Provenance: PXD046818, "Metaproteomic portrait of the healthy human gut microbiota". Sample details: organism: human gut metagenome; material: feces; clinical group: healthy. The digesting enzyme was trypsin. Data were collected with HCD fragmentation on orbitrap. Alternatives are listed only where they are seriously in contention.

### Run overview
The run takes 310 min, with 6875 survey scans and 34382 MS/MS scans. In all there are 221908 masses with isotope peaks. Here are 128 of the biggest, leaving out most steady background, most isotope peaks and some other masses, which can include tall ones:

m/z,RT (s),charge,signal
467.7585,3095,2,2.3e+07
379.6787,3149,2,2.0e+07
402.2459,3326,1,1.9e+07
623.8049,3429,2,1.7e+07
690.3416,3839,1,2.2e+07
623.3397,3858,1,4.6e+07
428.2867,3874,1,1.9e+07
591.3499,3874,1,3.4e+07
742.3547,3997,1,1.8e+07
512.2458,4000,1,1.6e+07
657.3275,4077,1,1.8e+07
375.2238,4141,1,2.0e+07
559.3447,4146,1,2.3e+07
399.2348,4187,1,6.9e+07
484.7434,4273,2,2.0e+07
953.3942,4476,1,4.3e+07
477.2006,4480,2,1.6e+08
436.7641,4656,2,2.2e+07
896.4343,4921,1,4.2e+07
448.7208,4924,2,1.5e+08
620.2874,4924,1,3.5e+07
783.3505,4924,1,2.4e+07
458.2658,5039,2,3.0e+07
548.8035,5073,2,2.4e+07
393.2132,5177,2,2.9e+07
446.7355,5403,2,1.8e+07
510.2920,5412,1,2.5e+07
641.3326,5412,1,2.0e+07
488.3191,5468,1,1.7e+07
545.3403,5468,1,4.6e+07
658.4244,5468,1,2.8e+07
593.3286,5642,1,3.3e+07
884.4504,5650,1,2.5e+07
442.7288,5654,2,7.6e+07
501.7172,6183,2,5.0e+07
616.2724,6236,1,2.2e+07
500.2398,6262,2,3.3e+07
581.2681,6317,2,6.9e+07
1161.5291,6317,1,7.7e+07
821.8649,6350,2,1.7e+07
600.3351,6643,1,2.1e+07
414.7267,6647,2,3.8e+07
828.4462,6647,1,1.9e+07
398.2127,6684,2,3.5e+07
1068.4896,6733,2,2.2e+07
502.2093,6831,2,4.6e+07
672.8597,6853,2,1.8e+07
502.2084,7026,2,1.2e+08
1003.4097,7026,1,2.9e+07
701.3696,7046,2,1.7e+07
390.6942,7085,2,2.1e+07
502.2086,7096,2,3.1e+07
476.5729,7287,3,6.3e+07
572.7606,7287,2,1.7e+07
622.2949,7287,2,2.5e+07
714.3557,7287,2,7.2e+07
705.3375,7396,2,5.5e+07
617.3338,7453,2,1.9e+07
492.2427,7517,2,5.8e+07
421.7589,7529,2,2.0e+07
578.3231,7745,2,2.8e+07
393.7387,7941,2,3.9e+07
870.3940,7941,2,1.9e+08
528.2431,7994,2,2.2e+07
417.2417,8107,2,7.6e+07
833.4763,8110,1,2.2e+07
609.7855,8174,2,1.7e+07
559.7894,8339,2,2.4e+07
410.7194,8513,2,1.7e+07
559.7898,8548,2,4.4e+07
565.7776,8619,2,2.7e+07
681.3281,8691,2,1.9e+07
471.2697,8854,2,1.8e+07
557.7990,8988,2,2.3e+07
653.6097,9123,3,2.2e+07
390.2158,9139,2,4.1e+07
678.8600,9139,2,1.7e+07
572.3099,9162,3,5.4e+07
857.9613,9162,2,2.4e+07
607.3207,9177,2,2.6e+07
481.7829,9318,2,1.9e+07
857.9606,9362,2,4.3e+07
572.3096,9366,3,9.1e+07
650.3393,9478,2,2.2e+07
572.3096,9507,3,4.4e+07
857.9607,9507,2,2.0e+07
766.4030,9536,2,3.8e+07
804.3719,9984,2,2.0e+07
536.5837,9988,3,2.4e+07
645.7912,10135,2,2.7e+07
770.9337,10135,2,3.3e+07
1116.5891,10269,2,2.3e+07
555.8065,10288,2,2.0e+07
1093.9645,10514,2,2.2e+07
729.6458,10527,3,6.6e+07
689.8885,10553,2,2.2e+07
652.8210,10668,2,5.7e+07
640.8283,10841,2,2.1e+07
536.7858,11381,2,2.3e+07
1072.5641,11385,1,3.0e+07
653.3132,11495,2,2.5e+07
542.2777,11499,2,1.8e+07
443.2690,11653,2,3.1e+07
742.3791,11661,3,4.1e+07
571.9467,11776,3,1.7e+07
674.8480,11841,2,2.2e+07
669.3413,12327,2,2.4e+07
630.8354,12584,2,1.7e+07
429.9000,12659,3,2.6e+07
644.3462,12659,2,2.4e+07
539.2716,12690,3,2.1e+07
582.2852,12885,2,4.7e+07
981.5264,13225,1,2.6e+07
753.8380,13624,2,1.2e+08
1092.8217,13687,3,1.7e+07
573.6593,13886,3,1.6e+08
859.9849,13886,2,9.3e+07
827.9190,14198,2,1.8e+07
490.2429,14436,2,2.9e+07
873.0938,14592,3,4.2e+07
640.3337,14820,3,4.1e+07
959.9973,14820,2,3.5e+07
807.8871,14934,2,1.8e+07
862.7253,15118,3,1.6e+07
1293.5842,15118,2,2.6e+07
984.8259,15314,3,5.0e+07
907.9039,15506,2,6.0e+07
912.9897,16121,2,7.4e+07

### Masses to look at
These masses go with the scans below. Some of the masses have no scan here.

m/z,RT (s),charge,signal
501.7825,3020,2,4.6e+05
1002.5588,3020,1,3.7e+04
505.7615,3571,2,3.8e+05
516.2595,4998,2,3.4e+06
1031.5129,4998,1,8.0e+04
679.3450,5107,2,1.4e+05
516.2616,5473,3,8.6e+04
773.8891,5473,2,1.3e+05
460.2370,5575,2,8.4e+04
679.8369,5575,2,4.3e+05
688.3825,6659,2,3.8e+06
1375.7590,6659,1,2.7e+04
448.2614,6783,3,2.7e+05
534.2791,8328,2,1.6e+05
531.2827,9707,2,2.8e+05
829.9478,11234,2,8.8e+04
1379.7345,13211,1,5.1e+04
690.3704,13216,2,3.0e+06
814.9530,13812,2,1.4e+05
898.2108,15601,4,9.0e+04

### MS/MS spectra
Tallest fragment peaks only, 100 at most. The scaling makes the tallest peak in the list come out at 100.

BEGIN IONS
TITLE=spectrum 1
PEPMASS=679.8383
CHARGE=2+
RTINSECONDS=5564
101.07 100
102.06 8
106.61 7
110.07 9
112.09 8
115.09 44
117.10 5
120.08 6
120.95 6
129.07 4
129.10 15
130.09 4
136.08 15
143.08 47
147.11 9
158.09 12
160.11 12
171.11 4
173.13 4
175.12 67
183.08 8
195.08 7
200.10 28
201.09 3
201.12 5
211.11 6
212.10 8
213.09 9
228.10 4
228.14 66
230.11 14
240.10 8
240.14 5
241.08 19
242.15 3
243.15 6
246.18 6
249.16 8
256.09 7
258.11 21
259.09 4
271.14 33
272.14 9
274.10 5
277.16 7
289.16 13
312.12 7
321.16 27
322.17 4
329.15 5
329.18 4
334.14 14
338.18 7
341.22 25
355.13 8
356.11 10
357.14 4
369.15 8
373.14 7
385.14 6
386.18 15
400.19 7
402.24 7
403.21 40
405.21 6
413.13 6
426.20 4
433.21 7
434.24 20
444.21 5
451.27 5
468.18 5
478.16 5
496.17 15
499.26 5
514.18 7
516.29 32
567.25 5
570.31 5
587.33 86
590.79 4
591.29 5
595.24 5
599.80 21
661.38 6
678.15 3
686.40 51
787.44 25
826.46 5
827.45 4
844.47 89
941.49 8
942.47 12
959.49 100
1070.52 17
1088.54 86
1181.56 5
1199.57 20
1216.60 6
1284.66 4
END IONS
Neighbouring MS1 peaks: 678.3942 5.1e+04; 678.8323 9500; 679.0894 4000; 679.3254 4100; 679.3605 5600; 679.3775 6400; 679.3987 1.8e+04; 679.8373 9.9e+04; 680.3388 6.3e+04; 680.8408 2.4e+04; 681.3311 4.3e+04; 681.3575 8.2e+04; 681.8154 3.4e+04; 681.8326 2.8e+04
Hits:
1. AAQEN(+0.98)GTVAINNR [99%]
Annotation:
y1	175.12
y2	289.16
y3	403.21
y4	516.29
y5	587.33
y6	686.40
y7	787.44
y8	844.47
y9	959.49
y10	1088.54
y11	1216.60
b2	143.08
b3	271.14
b4	400.19
b11	1070.52
y1-17	158.09
y2-17	272.14
y3-17	386.18
y4-17	499.26
y9-18	941.49
y9-17	942.47
y11-17	1199.57
y11-18^2	599.80
a2	115.09
a3	243.15
internal-VA	171.11
internal-TV-28	173.13
internal-AQ	200.10
internal-TV	201.12
internal-IN	228.14
internal-QE-28	230.11
internal-QE-18	240.10
internal-N(+0.98)GT-18	256.09
internal-QE	258.11
internal-N(+0.98)GT	274.10
internal-AQE	329.15
internal-QEN(+0.98)	373.14
immonium Q	101.07
immonium E	102.06
immonium R-17	112.09

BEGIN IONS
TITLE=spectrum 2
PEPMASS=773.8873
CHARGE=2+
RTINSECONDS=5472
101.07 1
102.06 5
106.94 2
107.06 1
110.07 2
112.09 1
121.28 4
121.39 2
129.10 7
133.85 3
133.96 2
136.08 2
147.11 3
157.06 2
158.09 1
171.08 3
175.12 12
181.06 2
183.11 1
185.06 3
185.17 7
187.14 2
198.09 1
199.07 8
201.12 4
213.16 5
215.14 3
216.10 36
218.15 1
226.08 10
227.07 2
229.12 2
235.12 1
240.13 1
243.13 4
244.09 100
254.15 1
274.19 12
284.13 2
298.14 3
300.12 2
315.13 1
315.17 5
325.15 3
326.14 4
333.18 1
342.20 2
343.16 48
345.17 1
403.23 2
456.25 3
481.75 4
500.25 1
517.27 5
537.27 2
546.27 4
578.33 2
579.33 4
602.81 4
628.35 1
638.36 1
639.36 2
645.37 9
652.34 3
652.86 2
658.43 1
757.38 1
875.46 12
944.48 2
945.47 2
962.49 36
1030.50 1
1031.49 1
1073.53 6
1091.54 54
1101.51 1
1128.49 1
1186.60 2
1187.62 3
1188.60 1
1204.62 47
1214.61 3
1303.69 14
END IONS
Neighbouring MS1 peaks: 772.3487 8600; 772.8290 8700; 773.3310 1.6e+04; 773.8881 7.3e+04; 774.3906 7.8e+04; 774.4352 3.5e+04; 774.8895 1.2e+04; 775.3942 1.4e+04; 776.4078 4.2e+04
Hits:
1. NEVIESTEKNEVR [99%]
Annotation:
y1	175.12
y2	274.19
y3	403.23
y4	517.27
y5	645.37
y7	875.46
y8	962.49
y8^2	481.75
y9	1091.54
y9^2	546.27
y10	1204.62
y10^2	602.81
y11	1303.69
y11^2	652.34
b2	244.09
b3	343.16
b4	456.25
y1-17	158.09
y4-17	500.25
y5-17	628.35
y6-17	757.38
y8-18	944.48
y8-17	945.47
y9-18	1073.53
y9-18^2	537.27
y10-18	1186.60
b2-18	226.08
b2-17	227.07
b3-18	325.15
b3-17	326.14
a2	216.10
a3	315.17
internal-VI-28	185.17
internal-EV-28	201.12
internal-VI	213.16
internal-IE-28	215.14
internal-EV	229.12
internal-IE	243.13
internal-EVI	342.20
immonium E	102.06
immonium R-17	112.09
y10-18+i	1187.62

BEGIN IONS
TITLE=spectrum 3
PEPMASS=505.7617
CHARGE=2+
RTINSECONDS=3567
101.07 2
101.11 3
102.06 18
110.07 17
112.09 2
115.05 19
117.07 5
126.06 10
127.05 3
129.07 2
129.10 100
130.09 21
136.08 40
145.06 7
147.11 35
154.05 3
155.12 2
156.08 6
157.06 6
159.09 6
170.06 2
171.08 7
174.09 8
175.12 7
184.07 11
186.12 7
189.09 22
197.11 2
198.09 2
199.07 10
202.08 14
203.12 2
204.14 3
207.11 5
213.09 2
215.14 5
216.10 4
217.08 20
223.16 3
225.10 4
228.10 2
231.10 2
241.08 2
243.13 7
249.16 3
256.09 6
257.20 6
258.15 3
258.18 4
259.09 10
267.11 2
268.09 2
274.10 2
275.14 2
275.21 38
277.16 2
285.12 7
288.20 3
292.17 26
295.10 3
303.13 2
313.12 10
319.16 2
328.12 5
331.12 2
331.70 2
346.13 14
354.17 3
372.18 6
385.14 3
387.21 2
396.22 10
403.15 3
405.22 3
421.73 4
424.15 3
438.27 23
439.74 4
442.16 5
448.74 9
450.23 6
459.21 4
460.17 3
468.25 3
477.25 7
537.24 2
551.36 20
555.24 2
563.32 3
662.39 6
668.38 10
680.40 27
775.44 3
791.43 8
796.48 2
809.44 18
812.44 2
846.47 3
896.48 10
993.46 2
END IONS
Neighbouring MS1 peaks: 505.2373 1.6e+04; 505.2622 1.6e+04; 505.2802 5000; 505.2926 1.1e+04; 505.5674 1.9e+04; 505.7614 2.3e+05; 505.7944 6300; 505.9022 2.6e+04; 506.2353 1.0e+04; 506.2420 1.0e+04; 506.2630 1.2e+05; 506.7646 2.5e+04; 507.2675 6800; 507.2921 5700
Hits:
1. GGSEELYKK [99%]
Annotation:
y1	147.11
y2	275.21
y3	438.27
y4	551.36
y5	680.40
y6	809.44
y6^2	405.22
y7	896.48
y7^2	448.74
y8^2	477.25
b2	115.05
b3	202.08
b4	331.12
b5	460.17
y1-18	129.10
y1-17	130.09
y2-18	257.20
y2-17	258.18
y5-18	662.39
y5-18^2	331.70
y6-18	791.43
y6-18^2	396.22
y7-18^2	439.74
y8-18^2	468.25
b3-18	184.07
b4-18	313.12
b5-18	442.16
b6-18	555.24
a3	174.09
a4	303.13
internal-GS-28	117.07
internal-GS-18	127.05
internal-GS	145.06
internal-SE-28	189.09
internal-SE-18	199.07
internal-EL-28	215.14
internal-SE	217.08
internal-EE-28	231.10
internal-EE-18	241.08
internal-EL	243.13
internal-LY-28	249.16
internal-GSE-18	256.09
internal-EE	259.09
internal-GSE	274.10
internal-LY	277.16
internal-YK	292.17
internal-SEE-18	328.12
internal-SEE	346.13
internal-EEL-18	354.17
internal-EEL	372.18
internal-GSEE	403.15
immonium K	101.11
immonium E	102.06
immonium Y	136.08

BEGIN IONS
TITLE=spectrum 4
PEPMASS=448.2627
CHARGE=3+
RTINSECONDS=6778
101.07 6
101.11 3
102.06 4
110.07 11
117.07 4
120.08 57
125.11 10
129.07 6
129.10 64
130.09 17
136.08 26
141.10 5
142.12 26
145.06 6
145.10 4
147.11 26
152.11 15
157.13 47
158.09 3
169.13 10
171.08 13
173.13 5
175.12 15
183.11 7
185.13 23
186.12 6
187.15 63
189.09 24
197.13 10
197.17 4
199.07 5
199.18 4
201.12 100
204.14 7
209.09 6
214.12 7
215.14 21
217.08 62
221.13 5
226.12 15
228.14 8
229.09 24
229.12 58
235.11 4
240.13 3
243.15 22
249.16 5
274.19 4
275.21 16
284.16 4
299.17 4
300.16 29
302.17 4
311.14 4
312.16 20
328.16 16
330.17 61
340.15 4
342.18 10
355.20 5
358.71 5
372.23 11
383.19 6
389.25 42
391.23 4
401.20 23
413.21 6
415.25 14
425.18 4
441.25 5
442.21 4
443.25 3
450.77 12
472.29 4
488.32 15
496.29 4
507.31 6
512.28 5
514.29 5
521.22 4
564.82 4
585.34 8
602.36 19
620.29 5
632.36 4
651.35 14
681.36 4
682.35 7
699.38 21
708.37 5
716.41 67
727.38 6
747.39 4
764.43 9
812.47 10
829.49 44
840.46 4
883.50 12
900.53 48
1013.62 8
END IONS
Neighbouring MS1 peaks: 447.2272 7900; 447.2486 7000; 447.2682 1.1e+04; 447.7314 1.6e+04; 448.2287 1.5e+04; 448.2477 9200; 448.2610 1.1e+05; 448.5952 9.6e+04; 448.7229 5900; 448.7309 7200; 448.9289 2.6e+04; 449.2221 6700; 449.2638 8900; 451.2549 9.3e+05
Hits:
1. LTDLAINNVNKK [50%]
2. LTDLALNNVNKK [50%]
Annotation under the best match:
y1	147.11
y2	275.21
y3	389.25
y4	488.32
y5	602.36
y6	716.41
y6^2	358.71
y7	829.49
y7^2	415.25
y8	900.53
y8^2	450.77
y9	1013.62
y9^2	507.31
y10^2	564.82
b2	215.14
b3	330.17
b4	443.25
b5	514.29
y1-18	129.10
y1-17	130.09
y3-17	372.23
y5-17	585.34
y6-17	699.38
y7-17	812.47
y8-17	883.50
b2-18	197.13
b3-18	312.16
a2	187.15
a3	302.17
internal-AIN	299.17
internal-DLA	300.16
internal-NNV	328.16
internal-INN	342.18
internal-TDLA	401.20
internal-AINN	413.21
internal-INNV	441.25
internal-NNVN	442.21
immonium K	101.11

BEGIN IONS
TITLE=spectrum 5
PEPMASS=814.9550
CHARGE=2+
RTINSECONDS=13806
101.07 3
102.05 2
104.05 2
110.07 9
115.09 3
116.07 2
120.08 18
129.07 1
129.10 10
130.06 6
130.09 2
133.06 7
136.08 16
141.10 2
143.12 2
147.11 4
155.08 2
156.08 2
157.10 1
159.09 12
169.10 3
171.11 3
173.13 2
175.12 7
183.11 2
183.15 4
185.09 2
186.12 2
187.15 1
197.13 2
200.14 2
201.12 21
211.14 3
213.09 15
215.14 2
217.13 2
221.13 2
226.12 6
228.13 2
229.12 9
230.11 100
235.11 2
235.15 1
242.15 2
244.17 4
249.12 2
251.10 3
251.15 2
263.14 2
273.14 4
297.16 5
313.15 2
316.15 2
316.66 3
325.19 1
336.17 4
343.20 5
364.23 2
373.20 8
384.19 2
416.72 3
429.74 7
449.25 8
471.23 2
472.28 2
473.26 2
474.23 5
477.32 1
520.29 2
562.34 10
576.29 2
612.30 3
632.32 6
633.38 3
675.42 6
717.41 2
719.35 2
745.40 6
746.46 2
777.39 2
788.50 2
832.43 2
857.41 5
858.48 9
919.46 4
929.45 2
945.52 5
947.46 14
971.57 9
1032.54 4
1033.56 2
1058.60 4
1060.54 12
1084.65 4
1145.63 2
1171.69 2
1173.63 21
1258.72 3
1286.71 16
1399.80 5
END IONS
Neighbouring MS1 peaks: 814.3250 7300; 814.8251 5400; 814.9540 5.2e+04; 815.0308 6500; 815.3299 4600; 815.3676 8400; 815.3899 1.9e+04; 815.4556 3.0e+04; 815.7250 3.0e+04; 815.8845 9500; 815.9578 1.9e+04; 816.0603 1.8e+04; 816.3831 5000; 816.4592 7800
Hits:
1. DISPQAPTHILIIPN [99%]
Annotation:
y1	133.06
y2	230.11
y3	343.20
b2	229.12
b3	316.15
b6	612.30
b9	947.46
b9^2	474.23
b10	1060.54
b11	1173.63
b12	1286.71
b13	1399.80
y2-17	213.09
y3-18	325.19
b9-18	929.45
a2	201.12
a9	919.46
a10	1032.54
a11	1145.63
a12	1258.72
internal-AP-28	141.10
internal-SP-28	157.10
internal-AP	169.10
internal-IP-28	183.15
internal-SP	185.09
internal-IP	211.14
internal-PQ	226.12
internal-HI	251.15
internal-PQA	297.16
internal-SPQ	313.15
internal-PTH	336.17
internal-HIL	364.23
internal-SPQA	384.19
internal-PTHI	449.25
internal-HILI	477.32
internal-PTHIL	562.34
internal-PQAPTH	632.32
internal-PTHILI	675.42
immonium Q	101.07
immonium H	110.07

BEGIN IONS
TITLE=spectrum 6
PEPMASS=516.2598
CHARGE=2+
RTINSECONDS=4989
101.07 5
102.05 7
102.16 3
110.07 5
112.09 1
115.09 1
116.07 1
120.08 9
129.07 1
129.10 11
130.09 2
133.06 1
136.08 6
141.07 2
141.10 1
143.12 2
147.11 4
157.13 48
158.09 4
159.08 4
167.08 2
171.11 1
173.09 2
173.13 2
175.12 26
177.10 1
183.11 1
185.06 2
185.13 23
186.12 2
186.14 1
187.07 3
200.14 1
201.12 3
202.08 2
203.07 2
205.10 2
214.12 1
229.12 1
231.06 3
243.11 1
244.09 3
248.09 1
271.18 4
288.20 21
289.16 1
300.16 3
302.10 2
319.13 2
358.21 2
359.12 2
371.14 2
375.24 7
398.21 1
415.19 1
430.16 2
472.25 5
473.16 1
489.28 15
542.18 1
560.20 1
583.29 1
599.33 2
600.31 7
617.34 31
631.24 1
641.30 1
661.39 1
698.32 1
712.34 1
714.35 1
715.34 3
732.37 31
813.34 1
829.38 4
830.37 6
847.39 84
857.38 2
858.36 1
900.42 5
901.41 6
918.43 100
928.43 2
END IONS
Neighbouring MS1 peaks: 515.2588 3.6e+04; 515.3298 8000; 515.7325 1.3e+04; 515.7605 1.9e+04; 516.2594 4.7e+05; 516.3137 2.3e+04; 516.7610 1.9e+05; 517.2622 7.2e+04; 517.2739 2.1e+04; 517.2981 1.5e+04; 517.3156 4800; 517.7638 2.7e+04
Hits:
1. IADDQNSLR [99%]
Annotation:
y1	175.12
y2	288.20
y3	375.24
y4	489.28
y5	617.34
y6	732.37
y7	847.39
y8	918.43
b2	185.13
b3	300.16
b4	415.19
y1-17	158.09
y2-17	271.18
y3-17	358.21
y4-17	472.25
y5-18	599.33
y5-17	600.31
y6-18	714.35
y6-17	715.34
y7-18	829.38
y7-17	830.37
y8-18	900.42
y8-17	901.41
a2	157.13
internal-AD-28	159.08
internal-SL-28	173.13
internal-SL-18	183.11
internal-AD	187.07
internal-SL	201.12
internal-NS	202.08
internal-DD-28	203.07
internal-DD	231.06
internal-QN	243.11
internal-DQ	244.09
internal-ADD	302.10
internal-DDQ	359.12
internal-ADDQ	430.16
internal-DDQN	473.16
immonium Q	101.07
immonium R-17	112.09

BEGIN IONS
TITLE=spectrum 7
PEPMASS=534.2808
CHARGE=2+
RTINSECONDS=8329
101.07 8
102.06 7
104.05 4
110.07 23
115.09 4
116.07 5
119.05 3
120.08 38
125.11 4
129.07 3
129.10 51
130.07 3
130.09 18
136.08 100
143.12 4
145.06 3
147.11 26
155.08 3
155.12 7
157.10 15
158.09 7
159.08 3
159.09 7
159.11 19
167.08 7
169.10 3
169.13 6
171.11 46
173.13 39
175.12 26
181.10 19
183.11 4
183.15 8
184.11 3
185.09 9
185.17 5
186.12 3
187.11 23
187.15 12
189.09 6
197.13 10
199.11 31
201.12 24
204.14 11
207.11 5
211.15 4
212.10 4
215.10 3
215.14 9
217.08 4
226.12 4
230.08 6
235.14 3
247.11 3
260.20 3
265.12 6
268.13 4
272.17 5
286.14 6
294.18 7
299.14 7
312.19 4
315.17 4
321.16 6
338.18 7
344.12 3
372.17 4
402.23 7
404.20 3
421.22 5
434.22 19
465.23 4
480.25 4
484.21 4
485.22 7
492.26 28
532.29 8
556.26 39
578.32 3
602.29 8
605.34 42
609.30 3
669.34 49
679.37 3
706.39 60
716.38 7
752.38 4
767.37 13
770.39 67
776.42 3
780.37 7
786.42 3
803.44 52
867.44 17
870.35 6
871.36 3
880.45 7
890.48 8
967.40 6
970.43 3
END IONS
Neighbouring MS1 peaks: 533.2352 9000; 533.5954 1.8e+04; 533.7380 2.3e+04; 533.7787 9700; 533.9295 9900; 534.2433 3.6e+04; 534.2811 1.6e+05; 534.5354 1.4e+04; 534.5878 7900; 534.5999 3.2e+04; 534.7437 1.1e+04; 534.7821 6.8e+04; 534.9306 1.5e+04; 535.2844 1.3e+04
Hits:
1. LSPTLAM(+15.99)YR [98%]
Annotation:
y1	175.12
y2	338.18
y3	485.22
y4	556.26
y5	669.34
y6	770.39
y7	867.44
y7^2	434.22
b2	201.12
y1-17	158.09
y2-17	321.16
y3-64	421.22
y4-64	492.26
y5-64	605.34
y6-64	706.39
y6-18	752.38
y7-64	803.44
y7-64^2	402.23
y8-64	890.48
b2-18	183.11
a2	173.13
internal-SPT-18	268.13
internal-SPT	286.14
internal-PTL-18	294.18
internal-PTL	312.19
immonium M	104.05
immonium Y	136.08

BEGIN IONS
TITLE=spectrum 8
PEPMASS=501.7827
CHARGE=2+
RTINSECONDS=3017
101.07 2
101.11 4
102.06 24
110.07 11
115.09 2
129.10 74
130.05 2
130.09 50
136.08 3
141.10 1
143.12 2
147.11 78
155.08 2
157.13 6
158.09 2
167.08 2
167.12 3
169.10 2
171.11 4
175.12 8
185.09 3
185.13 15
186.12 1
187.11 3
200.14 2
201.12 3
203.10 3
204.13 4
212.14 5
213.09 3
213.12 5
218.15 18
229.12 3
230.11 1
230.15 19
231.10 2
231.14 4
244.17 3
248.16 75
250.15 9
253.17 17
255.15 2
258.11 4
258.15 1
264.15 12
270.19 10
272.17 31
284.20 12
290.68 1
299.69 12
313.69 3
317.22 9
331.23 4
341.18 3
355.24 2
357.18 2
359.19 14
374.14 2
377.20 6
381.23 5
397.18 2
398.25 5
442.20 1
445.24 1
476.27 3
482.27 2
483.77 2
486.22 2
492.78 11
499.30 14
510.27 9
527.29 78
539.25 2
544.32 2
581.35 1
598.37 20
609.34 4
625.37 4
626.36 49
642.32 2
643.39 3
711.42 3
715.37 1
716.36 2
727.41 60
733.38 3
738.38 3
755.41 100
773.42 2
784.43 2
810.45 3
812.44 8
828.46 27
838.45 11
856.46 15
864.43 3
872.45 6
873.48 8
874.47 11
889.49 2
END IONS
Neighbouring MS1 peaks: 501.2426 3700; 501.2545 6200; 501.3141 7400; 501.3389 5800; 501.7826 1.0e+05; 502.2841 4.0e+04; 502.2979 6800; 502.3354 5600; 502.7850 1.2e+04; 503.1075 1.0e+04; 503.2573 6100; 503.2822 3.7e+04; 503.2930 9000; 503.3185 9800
Hits:
1. IRQEDLTK [99%]
Annotation:
y1	147.11
y2	248.16
y4	476.27
y6	733.38
y7^2	445.24
b2	270.19
b3	398.25
b4	527.29
b4^2	264.15
b5	642.32
b6	755.41
b7	856.46
y1-18	129.10
y1-17	130.09
y2-18	230.15
y2-17	231.14
y6-18	715.37
y7-17	872.45
b2-17	253.17
b3-17	381.23
b4-17	510.27
b4-18^2	255.15
b6-17	738.38
b7-18	838.45
a4	499.30
a6	727.41
a7	828.46
p-18^2	492.78
internal-DL-28	201.12
internal-DL	229.12
internal-QE-28	230.11
internal-QE	258.11
internal-QEDL	486.22
immonium Q	101.07
immonium K	101.11
immonium E	102.06

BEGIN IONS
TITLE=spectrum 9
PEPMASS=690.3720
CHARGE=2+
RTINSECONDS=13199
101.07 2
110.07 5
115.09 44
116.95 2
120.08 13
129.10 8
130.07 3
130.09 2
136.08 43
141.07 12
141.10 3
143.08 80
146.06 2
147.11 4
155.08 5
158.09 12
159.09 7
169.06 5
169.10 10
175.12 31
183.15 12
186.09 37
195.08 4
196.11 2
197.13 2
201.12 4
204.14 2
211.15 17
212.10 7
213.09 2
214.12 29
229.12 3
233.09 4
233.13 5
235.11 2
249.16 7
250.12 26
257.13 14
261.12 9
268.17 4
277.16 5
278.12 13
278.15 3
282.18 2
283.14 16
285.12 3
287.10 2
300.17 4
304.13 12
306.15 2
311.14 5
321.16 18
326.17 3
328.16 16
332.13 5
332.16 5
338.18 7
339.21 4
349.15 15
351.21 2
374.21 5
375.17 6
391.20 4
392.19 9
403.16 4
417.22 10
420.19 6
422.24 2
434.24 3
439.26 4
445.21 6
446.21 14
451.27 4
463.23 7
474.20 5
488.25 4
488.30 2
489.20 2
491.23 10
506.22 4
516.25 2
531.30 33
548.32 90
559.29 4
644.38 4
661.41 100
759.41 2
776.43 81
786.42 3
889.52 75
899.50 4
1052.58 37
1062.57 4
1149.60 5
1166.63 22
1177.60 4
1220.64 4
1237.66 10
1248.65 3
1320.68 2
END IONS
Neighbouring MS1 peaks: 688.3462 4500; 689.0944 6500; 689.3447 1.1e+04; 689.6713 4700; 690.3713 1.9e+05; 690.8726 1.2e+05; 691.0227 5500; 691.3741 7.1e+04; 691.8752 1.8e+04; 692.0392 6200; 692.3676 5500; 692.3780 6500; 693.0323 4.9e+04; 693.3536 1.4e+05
Hits:
1. AAANYLDLPLYR [99%]
Annotation:
y1	175.12
y2	338.18
y3	451.27
y4	548.32
y5	661.41
y6	776.43
y7	889.52
y8	1052.58
y9	1166.63
y10	1237.66
b2	143.08
b3	214.12
b4	328.16
b5	491.23
y1-17	158.09
y2-17	321.16
y3-17	434.24
y4-17	531.30
y5-17	644.38
y6-17	759.41
y9-17	1149.60
y10-17	1220.64
b3-18	196.11
b4-17	311.14
b5-17	474.20
a2	115.09
a4	300.17
a5	463.23
internal-LP-28	183.15
internal-AN	186.09
internal-LD-28	201.12
internal-LP	211.15
internal-LD	229.12
internal-YL-28	249.16
internal-NY-28	250.12
internal-AAN	257.13
internal-YL	277.16
internal-NY	278.12
internal-DLP	326.17
internal-ANY	349.15
internal-PLY	374.21
internal-YLD	392.19
internal-AANY	420.19
internal-LDLP	439.26
internal-NYLD	506.22
immonium Y	136.08

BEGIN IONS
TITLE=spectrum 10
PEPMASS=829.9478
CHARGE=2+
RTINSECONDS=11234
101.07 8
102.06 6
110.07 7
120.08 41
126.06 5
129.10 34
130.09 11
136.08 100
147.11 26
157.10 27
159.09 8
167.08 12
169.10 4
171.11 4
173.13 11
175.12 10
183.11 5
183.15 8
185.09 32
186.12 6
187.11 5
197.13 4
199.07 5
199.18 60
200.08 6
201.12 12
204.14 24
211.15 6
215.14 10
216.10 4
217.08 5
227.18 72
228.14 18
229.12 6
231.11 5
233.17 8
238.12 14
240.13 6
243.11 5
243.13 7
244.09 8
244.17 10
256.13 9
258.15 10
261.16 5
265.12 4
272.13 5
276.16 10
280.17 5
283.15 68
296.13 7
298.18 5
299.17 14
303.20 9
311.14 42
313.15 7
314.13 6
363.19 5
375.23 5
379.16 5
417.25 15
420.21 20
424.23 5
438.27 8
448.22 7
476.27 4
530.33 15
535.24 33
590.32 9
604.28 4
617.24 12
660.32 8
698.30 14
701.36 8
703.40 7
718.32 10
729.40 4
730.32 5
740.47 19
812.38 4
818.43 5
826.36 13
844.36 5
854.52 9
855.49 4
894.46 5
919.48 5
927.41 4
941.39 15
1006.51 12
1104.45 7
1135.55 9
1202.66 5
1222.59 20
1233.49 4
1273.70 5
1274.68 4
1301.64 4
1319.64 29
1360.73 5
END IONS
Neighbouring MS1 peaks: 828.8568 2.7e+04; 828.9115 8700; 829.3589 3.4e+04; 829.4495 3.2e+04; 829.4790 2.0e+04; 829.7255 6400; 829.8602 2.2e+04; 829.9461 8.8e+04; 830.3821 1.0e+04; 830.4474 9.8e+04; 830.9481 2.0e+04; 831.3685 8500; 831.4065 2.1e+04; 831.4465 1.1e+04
Hits:
1. ILLPSESTDLNTVEK [99%]
Annotation:
y1	147.11
y2	276.16
y3	375.23
y4	476.27
y5	590.32
y6	703.40
y7	818.43
y8	919.48
y9	1006.51
y10	1135.55
y11	1222.59
y12	1319.64
y12^2	660.32
b2	227.18
y1-18	129.10
y1-17	130.09
y2-18	258.15
y12-18	1301.64
a2	199.18
internal-LPS-18	280.17
internal-PSE-18	296.13
internal-LPS	298.18
internal-PSE	314.13
internal-PSESTD	617.24
immonium E	102.06

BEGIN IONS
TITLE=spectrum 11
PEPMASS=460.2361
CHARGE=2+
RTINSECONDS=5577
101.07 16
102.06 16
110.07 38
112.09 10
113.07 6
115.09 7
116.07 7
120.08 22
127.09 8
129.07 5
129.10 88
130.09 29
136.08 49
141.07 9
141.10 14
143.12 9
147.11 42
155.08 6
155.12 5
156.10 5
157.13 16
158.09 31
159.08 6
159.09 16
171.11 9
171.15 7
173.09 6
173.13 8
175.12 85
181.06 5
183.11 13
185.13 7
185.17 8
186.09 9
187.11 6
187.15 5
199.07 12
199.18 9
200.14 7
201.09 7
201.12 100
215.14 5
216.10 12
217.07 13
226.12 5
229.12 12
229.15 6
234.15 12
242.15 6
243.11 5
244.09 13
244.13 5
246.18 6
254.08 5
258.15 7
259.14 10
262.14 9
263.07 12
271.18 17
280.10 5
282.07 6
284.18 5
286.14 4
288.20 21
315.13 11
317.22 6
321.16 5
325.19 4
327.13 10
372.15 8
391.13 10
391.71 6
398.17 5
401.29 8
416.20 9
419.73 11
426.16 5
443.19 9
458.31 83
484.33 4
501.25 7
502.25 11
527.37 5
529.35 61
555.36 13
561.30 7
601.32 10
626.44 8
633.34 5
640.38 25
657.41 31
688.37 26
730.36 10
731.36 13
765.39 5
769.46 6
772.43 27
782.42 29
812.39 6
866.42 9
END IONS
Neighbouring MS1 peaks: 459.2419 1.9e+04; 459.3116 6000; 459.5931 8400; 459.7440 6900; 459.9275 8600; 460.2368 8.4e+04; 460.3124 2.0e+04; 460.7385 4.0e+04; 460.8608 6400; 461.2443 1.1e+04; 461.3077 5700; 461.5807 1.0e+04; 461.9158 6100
Hits:
1. M(+15.99)DQAGIIR [99%]
Annotation:
y1	175.12
y2	288.20
y3	401.29
y4	458.31
y5	529.35
y6	657.41
y7	772.43
b2	263.07
b3	391.13
y1-17	158.09
y2-17	271.18
y6-17	640.38
b2-64	199.07
b3-64	327.13
b4-64	398.17
internal-AGI	242.15
internal-DQA	315.13
internal-DQAG	372.15
immonium Q	101.07
immonium R-17	112.09

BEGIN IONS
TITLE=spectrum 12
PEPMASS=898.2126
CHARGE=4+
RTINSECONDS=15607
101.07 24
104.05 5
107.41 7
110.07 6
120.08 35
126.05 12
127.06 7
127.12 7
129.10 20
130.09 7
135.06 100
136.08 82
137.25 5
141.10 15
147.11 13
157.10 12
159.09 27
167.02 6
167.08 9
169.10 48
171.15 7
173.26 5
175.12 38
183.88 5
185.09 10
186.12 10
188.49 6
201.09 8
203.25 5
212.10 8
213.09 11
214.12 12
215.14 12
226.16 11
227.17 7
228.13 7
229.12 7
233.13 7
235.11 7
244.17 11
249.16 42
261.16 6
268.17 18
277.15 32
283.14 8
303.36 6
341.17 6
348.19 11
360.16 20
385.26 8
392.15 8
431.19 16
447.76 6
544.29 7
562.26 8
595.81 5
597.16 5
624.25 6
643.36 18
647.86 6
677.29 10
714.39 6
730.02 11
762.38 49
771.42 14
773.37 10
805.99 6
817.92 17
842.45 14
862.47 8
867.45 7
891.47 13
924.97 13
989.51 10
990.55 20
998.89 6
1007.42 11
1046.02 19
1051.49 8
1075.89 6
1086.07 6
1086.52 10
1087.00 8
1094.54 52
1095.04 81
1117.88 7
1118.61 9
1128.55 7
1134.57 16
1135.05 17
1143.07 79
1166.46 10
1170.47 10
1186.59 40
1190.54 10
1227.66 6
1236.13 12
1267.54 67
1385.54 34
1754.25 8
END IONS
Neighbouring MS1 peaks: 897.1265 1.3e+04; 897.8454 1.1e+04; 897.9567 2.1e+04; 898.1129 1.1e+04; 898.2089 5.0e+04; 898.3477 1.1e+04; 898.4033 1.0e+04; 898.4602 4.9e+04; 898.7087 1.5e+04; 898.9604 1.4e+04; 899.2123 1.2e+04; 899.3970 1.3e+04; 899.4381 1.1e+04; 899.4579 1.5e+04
Hits:
1. YLAPKGFGGVQVSPPNENVAIYNPFRPWWER with an M+1 precursor [90%]
Annotation:
y1	175.12
y5	773.37
y12^2	817.92
y13^2	867.45
y16^2	1046.02
y17^2	1094.54
y17^3	730.02
y18^2	1143.07
y18^3	762.38
y19^2	1186.59
y20^2	1236.13
b2	277.15
b3	348.19
b9	891.47
b10	990.55
b11	1118.61
y18-17^2	1134.57
a2	249.16
internal-GGV	214.12
internal-PKGFGG	544.29
immonium Q	101.07
immonium F	120.08
immonium Y	136.08
immonium W	159.09
y17^2+i	1095.04

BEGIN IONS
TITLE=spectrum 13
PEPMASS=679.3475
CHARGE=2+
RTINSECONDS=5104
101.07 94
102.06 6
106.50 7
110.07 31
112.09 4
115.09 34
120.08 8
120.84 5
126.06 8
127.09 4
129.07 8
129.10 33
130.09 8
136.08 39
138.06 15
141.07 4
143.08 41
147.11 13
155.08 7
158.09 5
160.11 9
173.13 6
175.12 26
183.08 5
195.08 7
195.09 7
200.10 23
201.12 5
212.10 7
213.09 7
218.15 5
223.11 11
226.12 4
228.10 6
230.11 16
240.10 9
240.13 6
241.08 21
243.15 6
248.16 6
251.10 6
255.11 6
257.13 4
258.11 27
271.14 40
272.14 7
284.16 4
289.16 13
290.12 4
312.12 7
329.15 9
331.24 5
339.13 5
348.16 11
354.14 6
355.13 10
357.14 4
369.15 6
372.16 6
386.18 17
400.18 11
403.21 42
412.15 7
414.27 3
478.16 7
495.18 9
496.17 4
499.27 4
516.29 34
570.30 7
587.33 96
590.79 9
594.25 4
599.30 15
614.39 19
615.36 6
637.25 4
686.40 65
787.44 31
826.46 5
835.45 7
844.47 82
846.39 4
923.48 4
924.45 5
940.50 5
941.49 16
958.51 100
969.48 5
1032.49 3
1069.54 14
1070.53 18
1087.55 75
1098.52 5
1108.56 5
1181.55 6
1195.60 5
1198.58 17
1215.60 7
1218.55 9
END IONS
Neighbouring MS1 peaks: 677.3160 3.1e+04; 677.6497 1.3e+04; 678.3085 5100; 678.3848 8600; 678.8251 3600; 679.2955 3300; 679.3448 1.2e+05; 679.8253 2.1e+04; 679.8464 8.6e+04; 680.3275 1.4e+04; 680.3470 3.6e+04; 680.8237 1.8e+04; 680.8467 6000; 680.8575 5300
Relative to scan 1, the neutral mass is about 0.98 Da lighter. The peaks in common include scan 1's y1, y2, y3, y4, y5, y6, y7 and y8. Shifted by that mass: that scan's y9 to 958.51, y10 to 1087.55, y11 to 1215.60.
Hits:
1. AAQENGTVAINNR [99%]
Annotation:
y1	175.12
y2	289.16
y3	403.21
y4	516.29
y5	587.33
y6	686.40
y7	787.44
y8	844.47
y9	958.51
y10	1087.55
y11	1215.60
b2	143.08
b3	271.14
b4	400.18
y1-17	158.09
y2-17	272.14
y3-17	386.18
y4-17	499.27
y5-17	570.30
y8-18	826.46
y9-18	940.50
y9-17	941.49
y10-17	1070.53
y11-17	1198.58
y11-18^2	599.30
a2	115.09
a3	243.15
internal-TV-28	173.13
internal-AQ	200.10
internal-TV	201.12
internal-QE-28	230.11
internal-QE-18	240.10
internal-QE	258.11
internal-AQE	329.15
immonium Q	101.07
immonium E	102.06
immonium R-17	112.09

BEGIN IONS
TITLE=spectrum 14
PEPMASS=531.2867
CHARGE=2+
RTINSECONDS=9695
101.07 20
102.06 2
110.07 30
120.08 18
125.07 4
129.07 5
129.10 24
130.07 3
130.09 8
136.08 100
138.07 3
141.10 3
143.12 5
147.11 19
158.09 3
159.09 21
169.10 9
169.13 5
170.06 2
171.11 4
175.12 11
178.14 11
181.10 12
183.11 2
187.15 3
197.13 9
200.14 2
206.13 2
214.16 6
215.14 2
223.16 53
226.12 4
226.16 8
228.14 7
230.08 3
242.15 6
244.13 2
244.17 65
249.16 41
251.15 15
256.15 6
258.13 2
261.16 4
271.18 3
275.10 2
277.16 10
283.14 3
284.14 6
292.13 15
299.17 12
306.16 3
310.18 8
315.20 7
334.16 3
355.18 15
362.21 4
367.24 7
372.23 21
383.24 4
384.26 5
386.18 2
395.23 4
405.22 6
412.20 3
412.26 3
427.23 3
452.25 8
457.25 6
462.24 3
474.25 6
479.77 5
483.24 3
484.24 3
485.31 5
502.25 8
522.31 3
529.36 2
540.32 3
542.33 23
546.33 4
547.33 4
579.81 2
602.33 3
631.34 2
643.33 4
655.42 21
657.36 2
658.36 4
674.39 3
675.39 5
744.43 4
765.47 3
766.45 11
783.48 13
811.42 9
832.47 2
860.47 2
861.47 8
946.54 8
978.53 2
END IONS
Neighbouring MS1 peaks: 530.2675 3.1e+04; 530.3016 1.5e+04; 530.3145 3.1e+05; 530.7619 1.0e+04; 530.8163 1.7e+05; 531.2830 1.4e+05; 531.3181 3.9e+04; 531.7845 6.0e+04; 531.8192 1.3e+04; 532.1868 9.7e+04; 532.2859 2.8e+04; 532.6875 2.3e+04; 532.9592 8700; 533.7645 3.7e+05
Hits:
1. HIPAWFYK [90%]
Annotation:
y1	147.11
y2	310.18
y3	457.25
y4	643.33
y6	811.42
b2	251.15
y1-18	129.10
y1-17	130.09
a2	223.16
internal-PAW	355.18
internal-PAWF	502.25
immonium H	110.07
immonium F	120.08
immonium Y	136.08
immonium W	159.09

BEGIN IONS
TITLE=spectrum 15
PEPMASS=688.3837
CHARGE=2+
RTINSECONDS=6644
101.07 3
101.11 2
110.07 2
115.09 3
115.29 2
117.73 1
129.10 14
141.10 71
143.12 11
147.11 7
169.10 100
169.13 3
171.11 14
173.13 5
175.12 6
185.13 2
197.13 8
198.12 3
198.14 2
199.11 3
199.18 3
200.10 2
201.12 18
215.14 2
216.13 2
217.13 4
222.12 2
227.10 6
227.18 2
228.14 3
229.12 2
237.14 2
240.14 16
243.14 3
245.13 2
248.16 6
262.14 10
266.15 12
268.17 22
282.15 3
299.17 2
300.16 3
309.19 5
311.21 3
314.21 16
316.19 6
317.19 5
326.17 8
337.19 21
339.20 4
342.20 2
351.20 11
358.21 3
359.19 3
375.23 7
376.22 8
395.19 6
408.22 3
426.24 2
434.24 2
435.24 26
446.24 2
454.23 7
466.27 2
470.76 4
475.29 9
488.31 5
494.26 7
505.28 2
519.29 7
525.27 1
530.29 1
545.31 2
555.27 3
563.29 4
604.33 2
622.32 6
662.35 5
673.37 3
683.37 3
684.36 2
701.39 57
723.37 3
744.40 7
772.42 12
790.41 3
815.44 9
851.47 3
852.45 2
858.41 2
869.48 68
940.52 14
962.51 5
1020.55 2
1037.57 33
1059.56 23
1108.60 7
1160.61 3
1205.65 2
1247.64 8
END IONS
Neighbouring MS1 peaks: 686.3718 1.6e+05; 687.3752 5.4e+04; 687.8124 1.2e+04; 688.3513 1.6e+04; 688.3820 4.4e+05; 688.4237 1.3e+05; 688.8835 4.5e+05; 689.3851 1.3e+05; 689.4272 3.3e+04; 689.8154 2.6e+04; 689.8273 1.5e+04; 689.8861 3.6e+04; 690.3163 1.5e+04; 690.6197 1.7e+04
Hits:
1. VAPAPAPAPEVQTK [99%]
Annotation:
y1	147.11
y2	248.16
y3	376.22
y4	475.29
y5	604.33
y6	701.39
y8	869.48
y8^2	435.24
y9	940.52
y9^2	470.76
y10	1037.57
y10^2	519.29
y11	1108.60
y12	1205.65
b2	171.11
b3	268.17
b4	339.20
y1-18	129.10
y3-18	358.21
y3-17	359.19
y6-18	683.37
y6-17	684.36
y8-18	851.47
y8-17	852.45
y8-18^2	426.24
a2	143.12
a4	311.21
internal-APA	240.14
internal-PAP	266.15
internal-PEV	326.17
internal-APAP	337.19
internal-PAPE	395.19
internal-PAPAP	434.24
internal-PEVQ	454.23
internal-PAPEV	494.26
internal-PAPAPA	505.28
internal-PAPAPE	563.29
internal-PAPEVQ	622.32
immonium Q	101.07
immonium K	101.11

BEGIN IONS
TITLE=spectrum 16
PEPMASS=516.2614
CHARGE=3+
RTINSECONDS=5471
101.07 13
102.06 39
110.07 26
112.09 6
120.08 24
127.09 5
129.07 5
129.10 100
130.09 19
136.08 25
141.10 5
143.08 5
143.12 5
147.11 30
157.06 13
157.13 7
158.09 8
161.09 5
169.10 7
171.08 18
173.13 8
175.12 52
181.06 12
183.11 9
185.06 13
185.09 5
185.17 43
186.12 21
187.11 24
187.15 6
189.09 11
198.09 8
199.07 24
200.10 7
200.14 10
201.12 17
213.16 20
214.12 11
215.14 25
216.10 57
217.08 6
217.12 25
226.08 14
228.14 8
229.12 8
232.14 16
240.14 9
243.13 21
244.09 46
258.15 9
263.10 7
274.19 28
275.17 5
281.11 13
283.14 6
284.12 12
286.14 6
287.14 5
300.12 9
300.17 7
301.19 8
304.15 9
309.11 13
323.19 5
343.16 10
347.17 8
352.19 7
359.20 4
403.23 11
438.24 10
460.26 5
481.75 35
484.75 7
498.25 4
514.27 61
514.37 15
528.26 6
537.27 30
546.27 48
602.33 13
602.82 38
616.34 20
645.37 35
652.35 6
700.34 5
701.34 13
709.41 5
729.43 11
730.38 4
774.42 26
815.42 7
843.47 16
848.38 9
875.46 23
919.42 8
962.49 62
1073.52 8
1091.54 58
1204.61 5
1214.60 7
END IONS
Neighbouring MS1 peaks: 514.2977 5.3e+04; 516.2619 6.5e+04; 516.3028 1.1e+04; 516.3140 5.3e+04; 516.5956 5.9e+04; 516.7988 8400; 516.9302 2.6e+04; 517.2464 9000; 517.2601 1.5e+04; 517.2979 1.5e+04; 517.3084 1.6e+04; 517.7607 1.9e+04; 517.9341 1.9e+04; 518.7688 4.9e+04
The same neutral mass as scan 2, at another charge and at about the same time. The peaks in common include that scan's y5, y7, y8, y8^2, y9, y9^2, y10^2 and y11^2.
Hits:
1. NEVIESTEKNEVR [99%]
Annotation:
y1	175.12
y2	274.19
y3	403.23
y5	645.37
y5^2	323.19
y6	774.42
y7	875.46
y7^2	438.24
y8	962.49
y8^2	481.75
y9	1091.54
y9^2	546.27
y10^2	602.82
y11^2	652.35
b2	244.09
b3	343.16
y1-17	158.09
y9-18	1073.52
y9-18^2	537.27
b2-18	226.08
a2	216.10
immonium E	102.06
immonium R-17	112.09

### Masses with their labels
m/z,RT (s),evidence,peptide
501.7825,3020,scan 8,IRQEDLTK
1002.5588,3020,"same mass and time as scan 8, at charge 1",IRQEDLTK
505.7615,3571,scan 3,GGSEELYKK
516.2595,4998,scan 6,IADDQNSLR
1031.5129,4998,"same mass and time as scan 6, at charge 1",IADDQNSLR
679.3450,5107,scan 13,AAQENGTVAINNR
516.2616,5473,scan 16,NEVIESTEKNEVR
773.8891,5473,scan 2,NEVIESTEKNEVR
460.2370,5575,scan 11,M(+15.99)DQAGIIR
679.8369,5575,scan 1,AAQEN(+0.98)GTVAINNR
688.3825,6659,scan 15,VAPAPAPAPEVQTK
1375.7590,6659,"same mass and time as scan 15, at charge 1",VAPAPAPAPEVQTK
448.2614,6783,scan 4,LTDLAINNVNKK (I or L uncertain)
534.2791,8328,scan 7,LSPTLAM(+15.99)YR
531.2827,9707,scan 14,HIPAWFYK
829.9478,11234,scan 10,ILLPSESTDLNTVEK
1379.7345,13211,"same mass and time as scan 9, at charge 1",AAANYLDLPLYR
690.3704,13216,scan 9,AAANYLDLPLYR
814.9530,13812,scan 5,DISPQAPTHILIIPN
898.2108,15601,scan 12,YLAPKGFGGVQVSPPNENVAIYNPFRPWWER with an M+1 precursor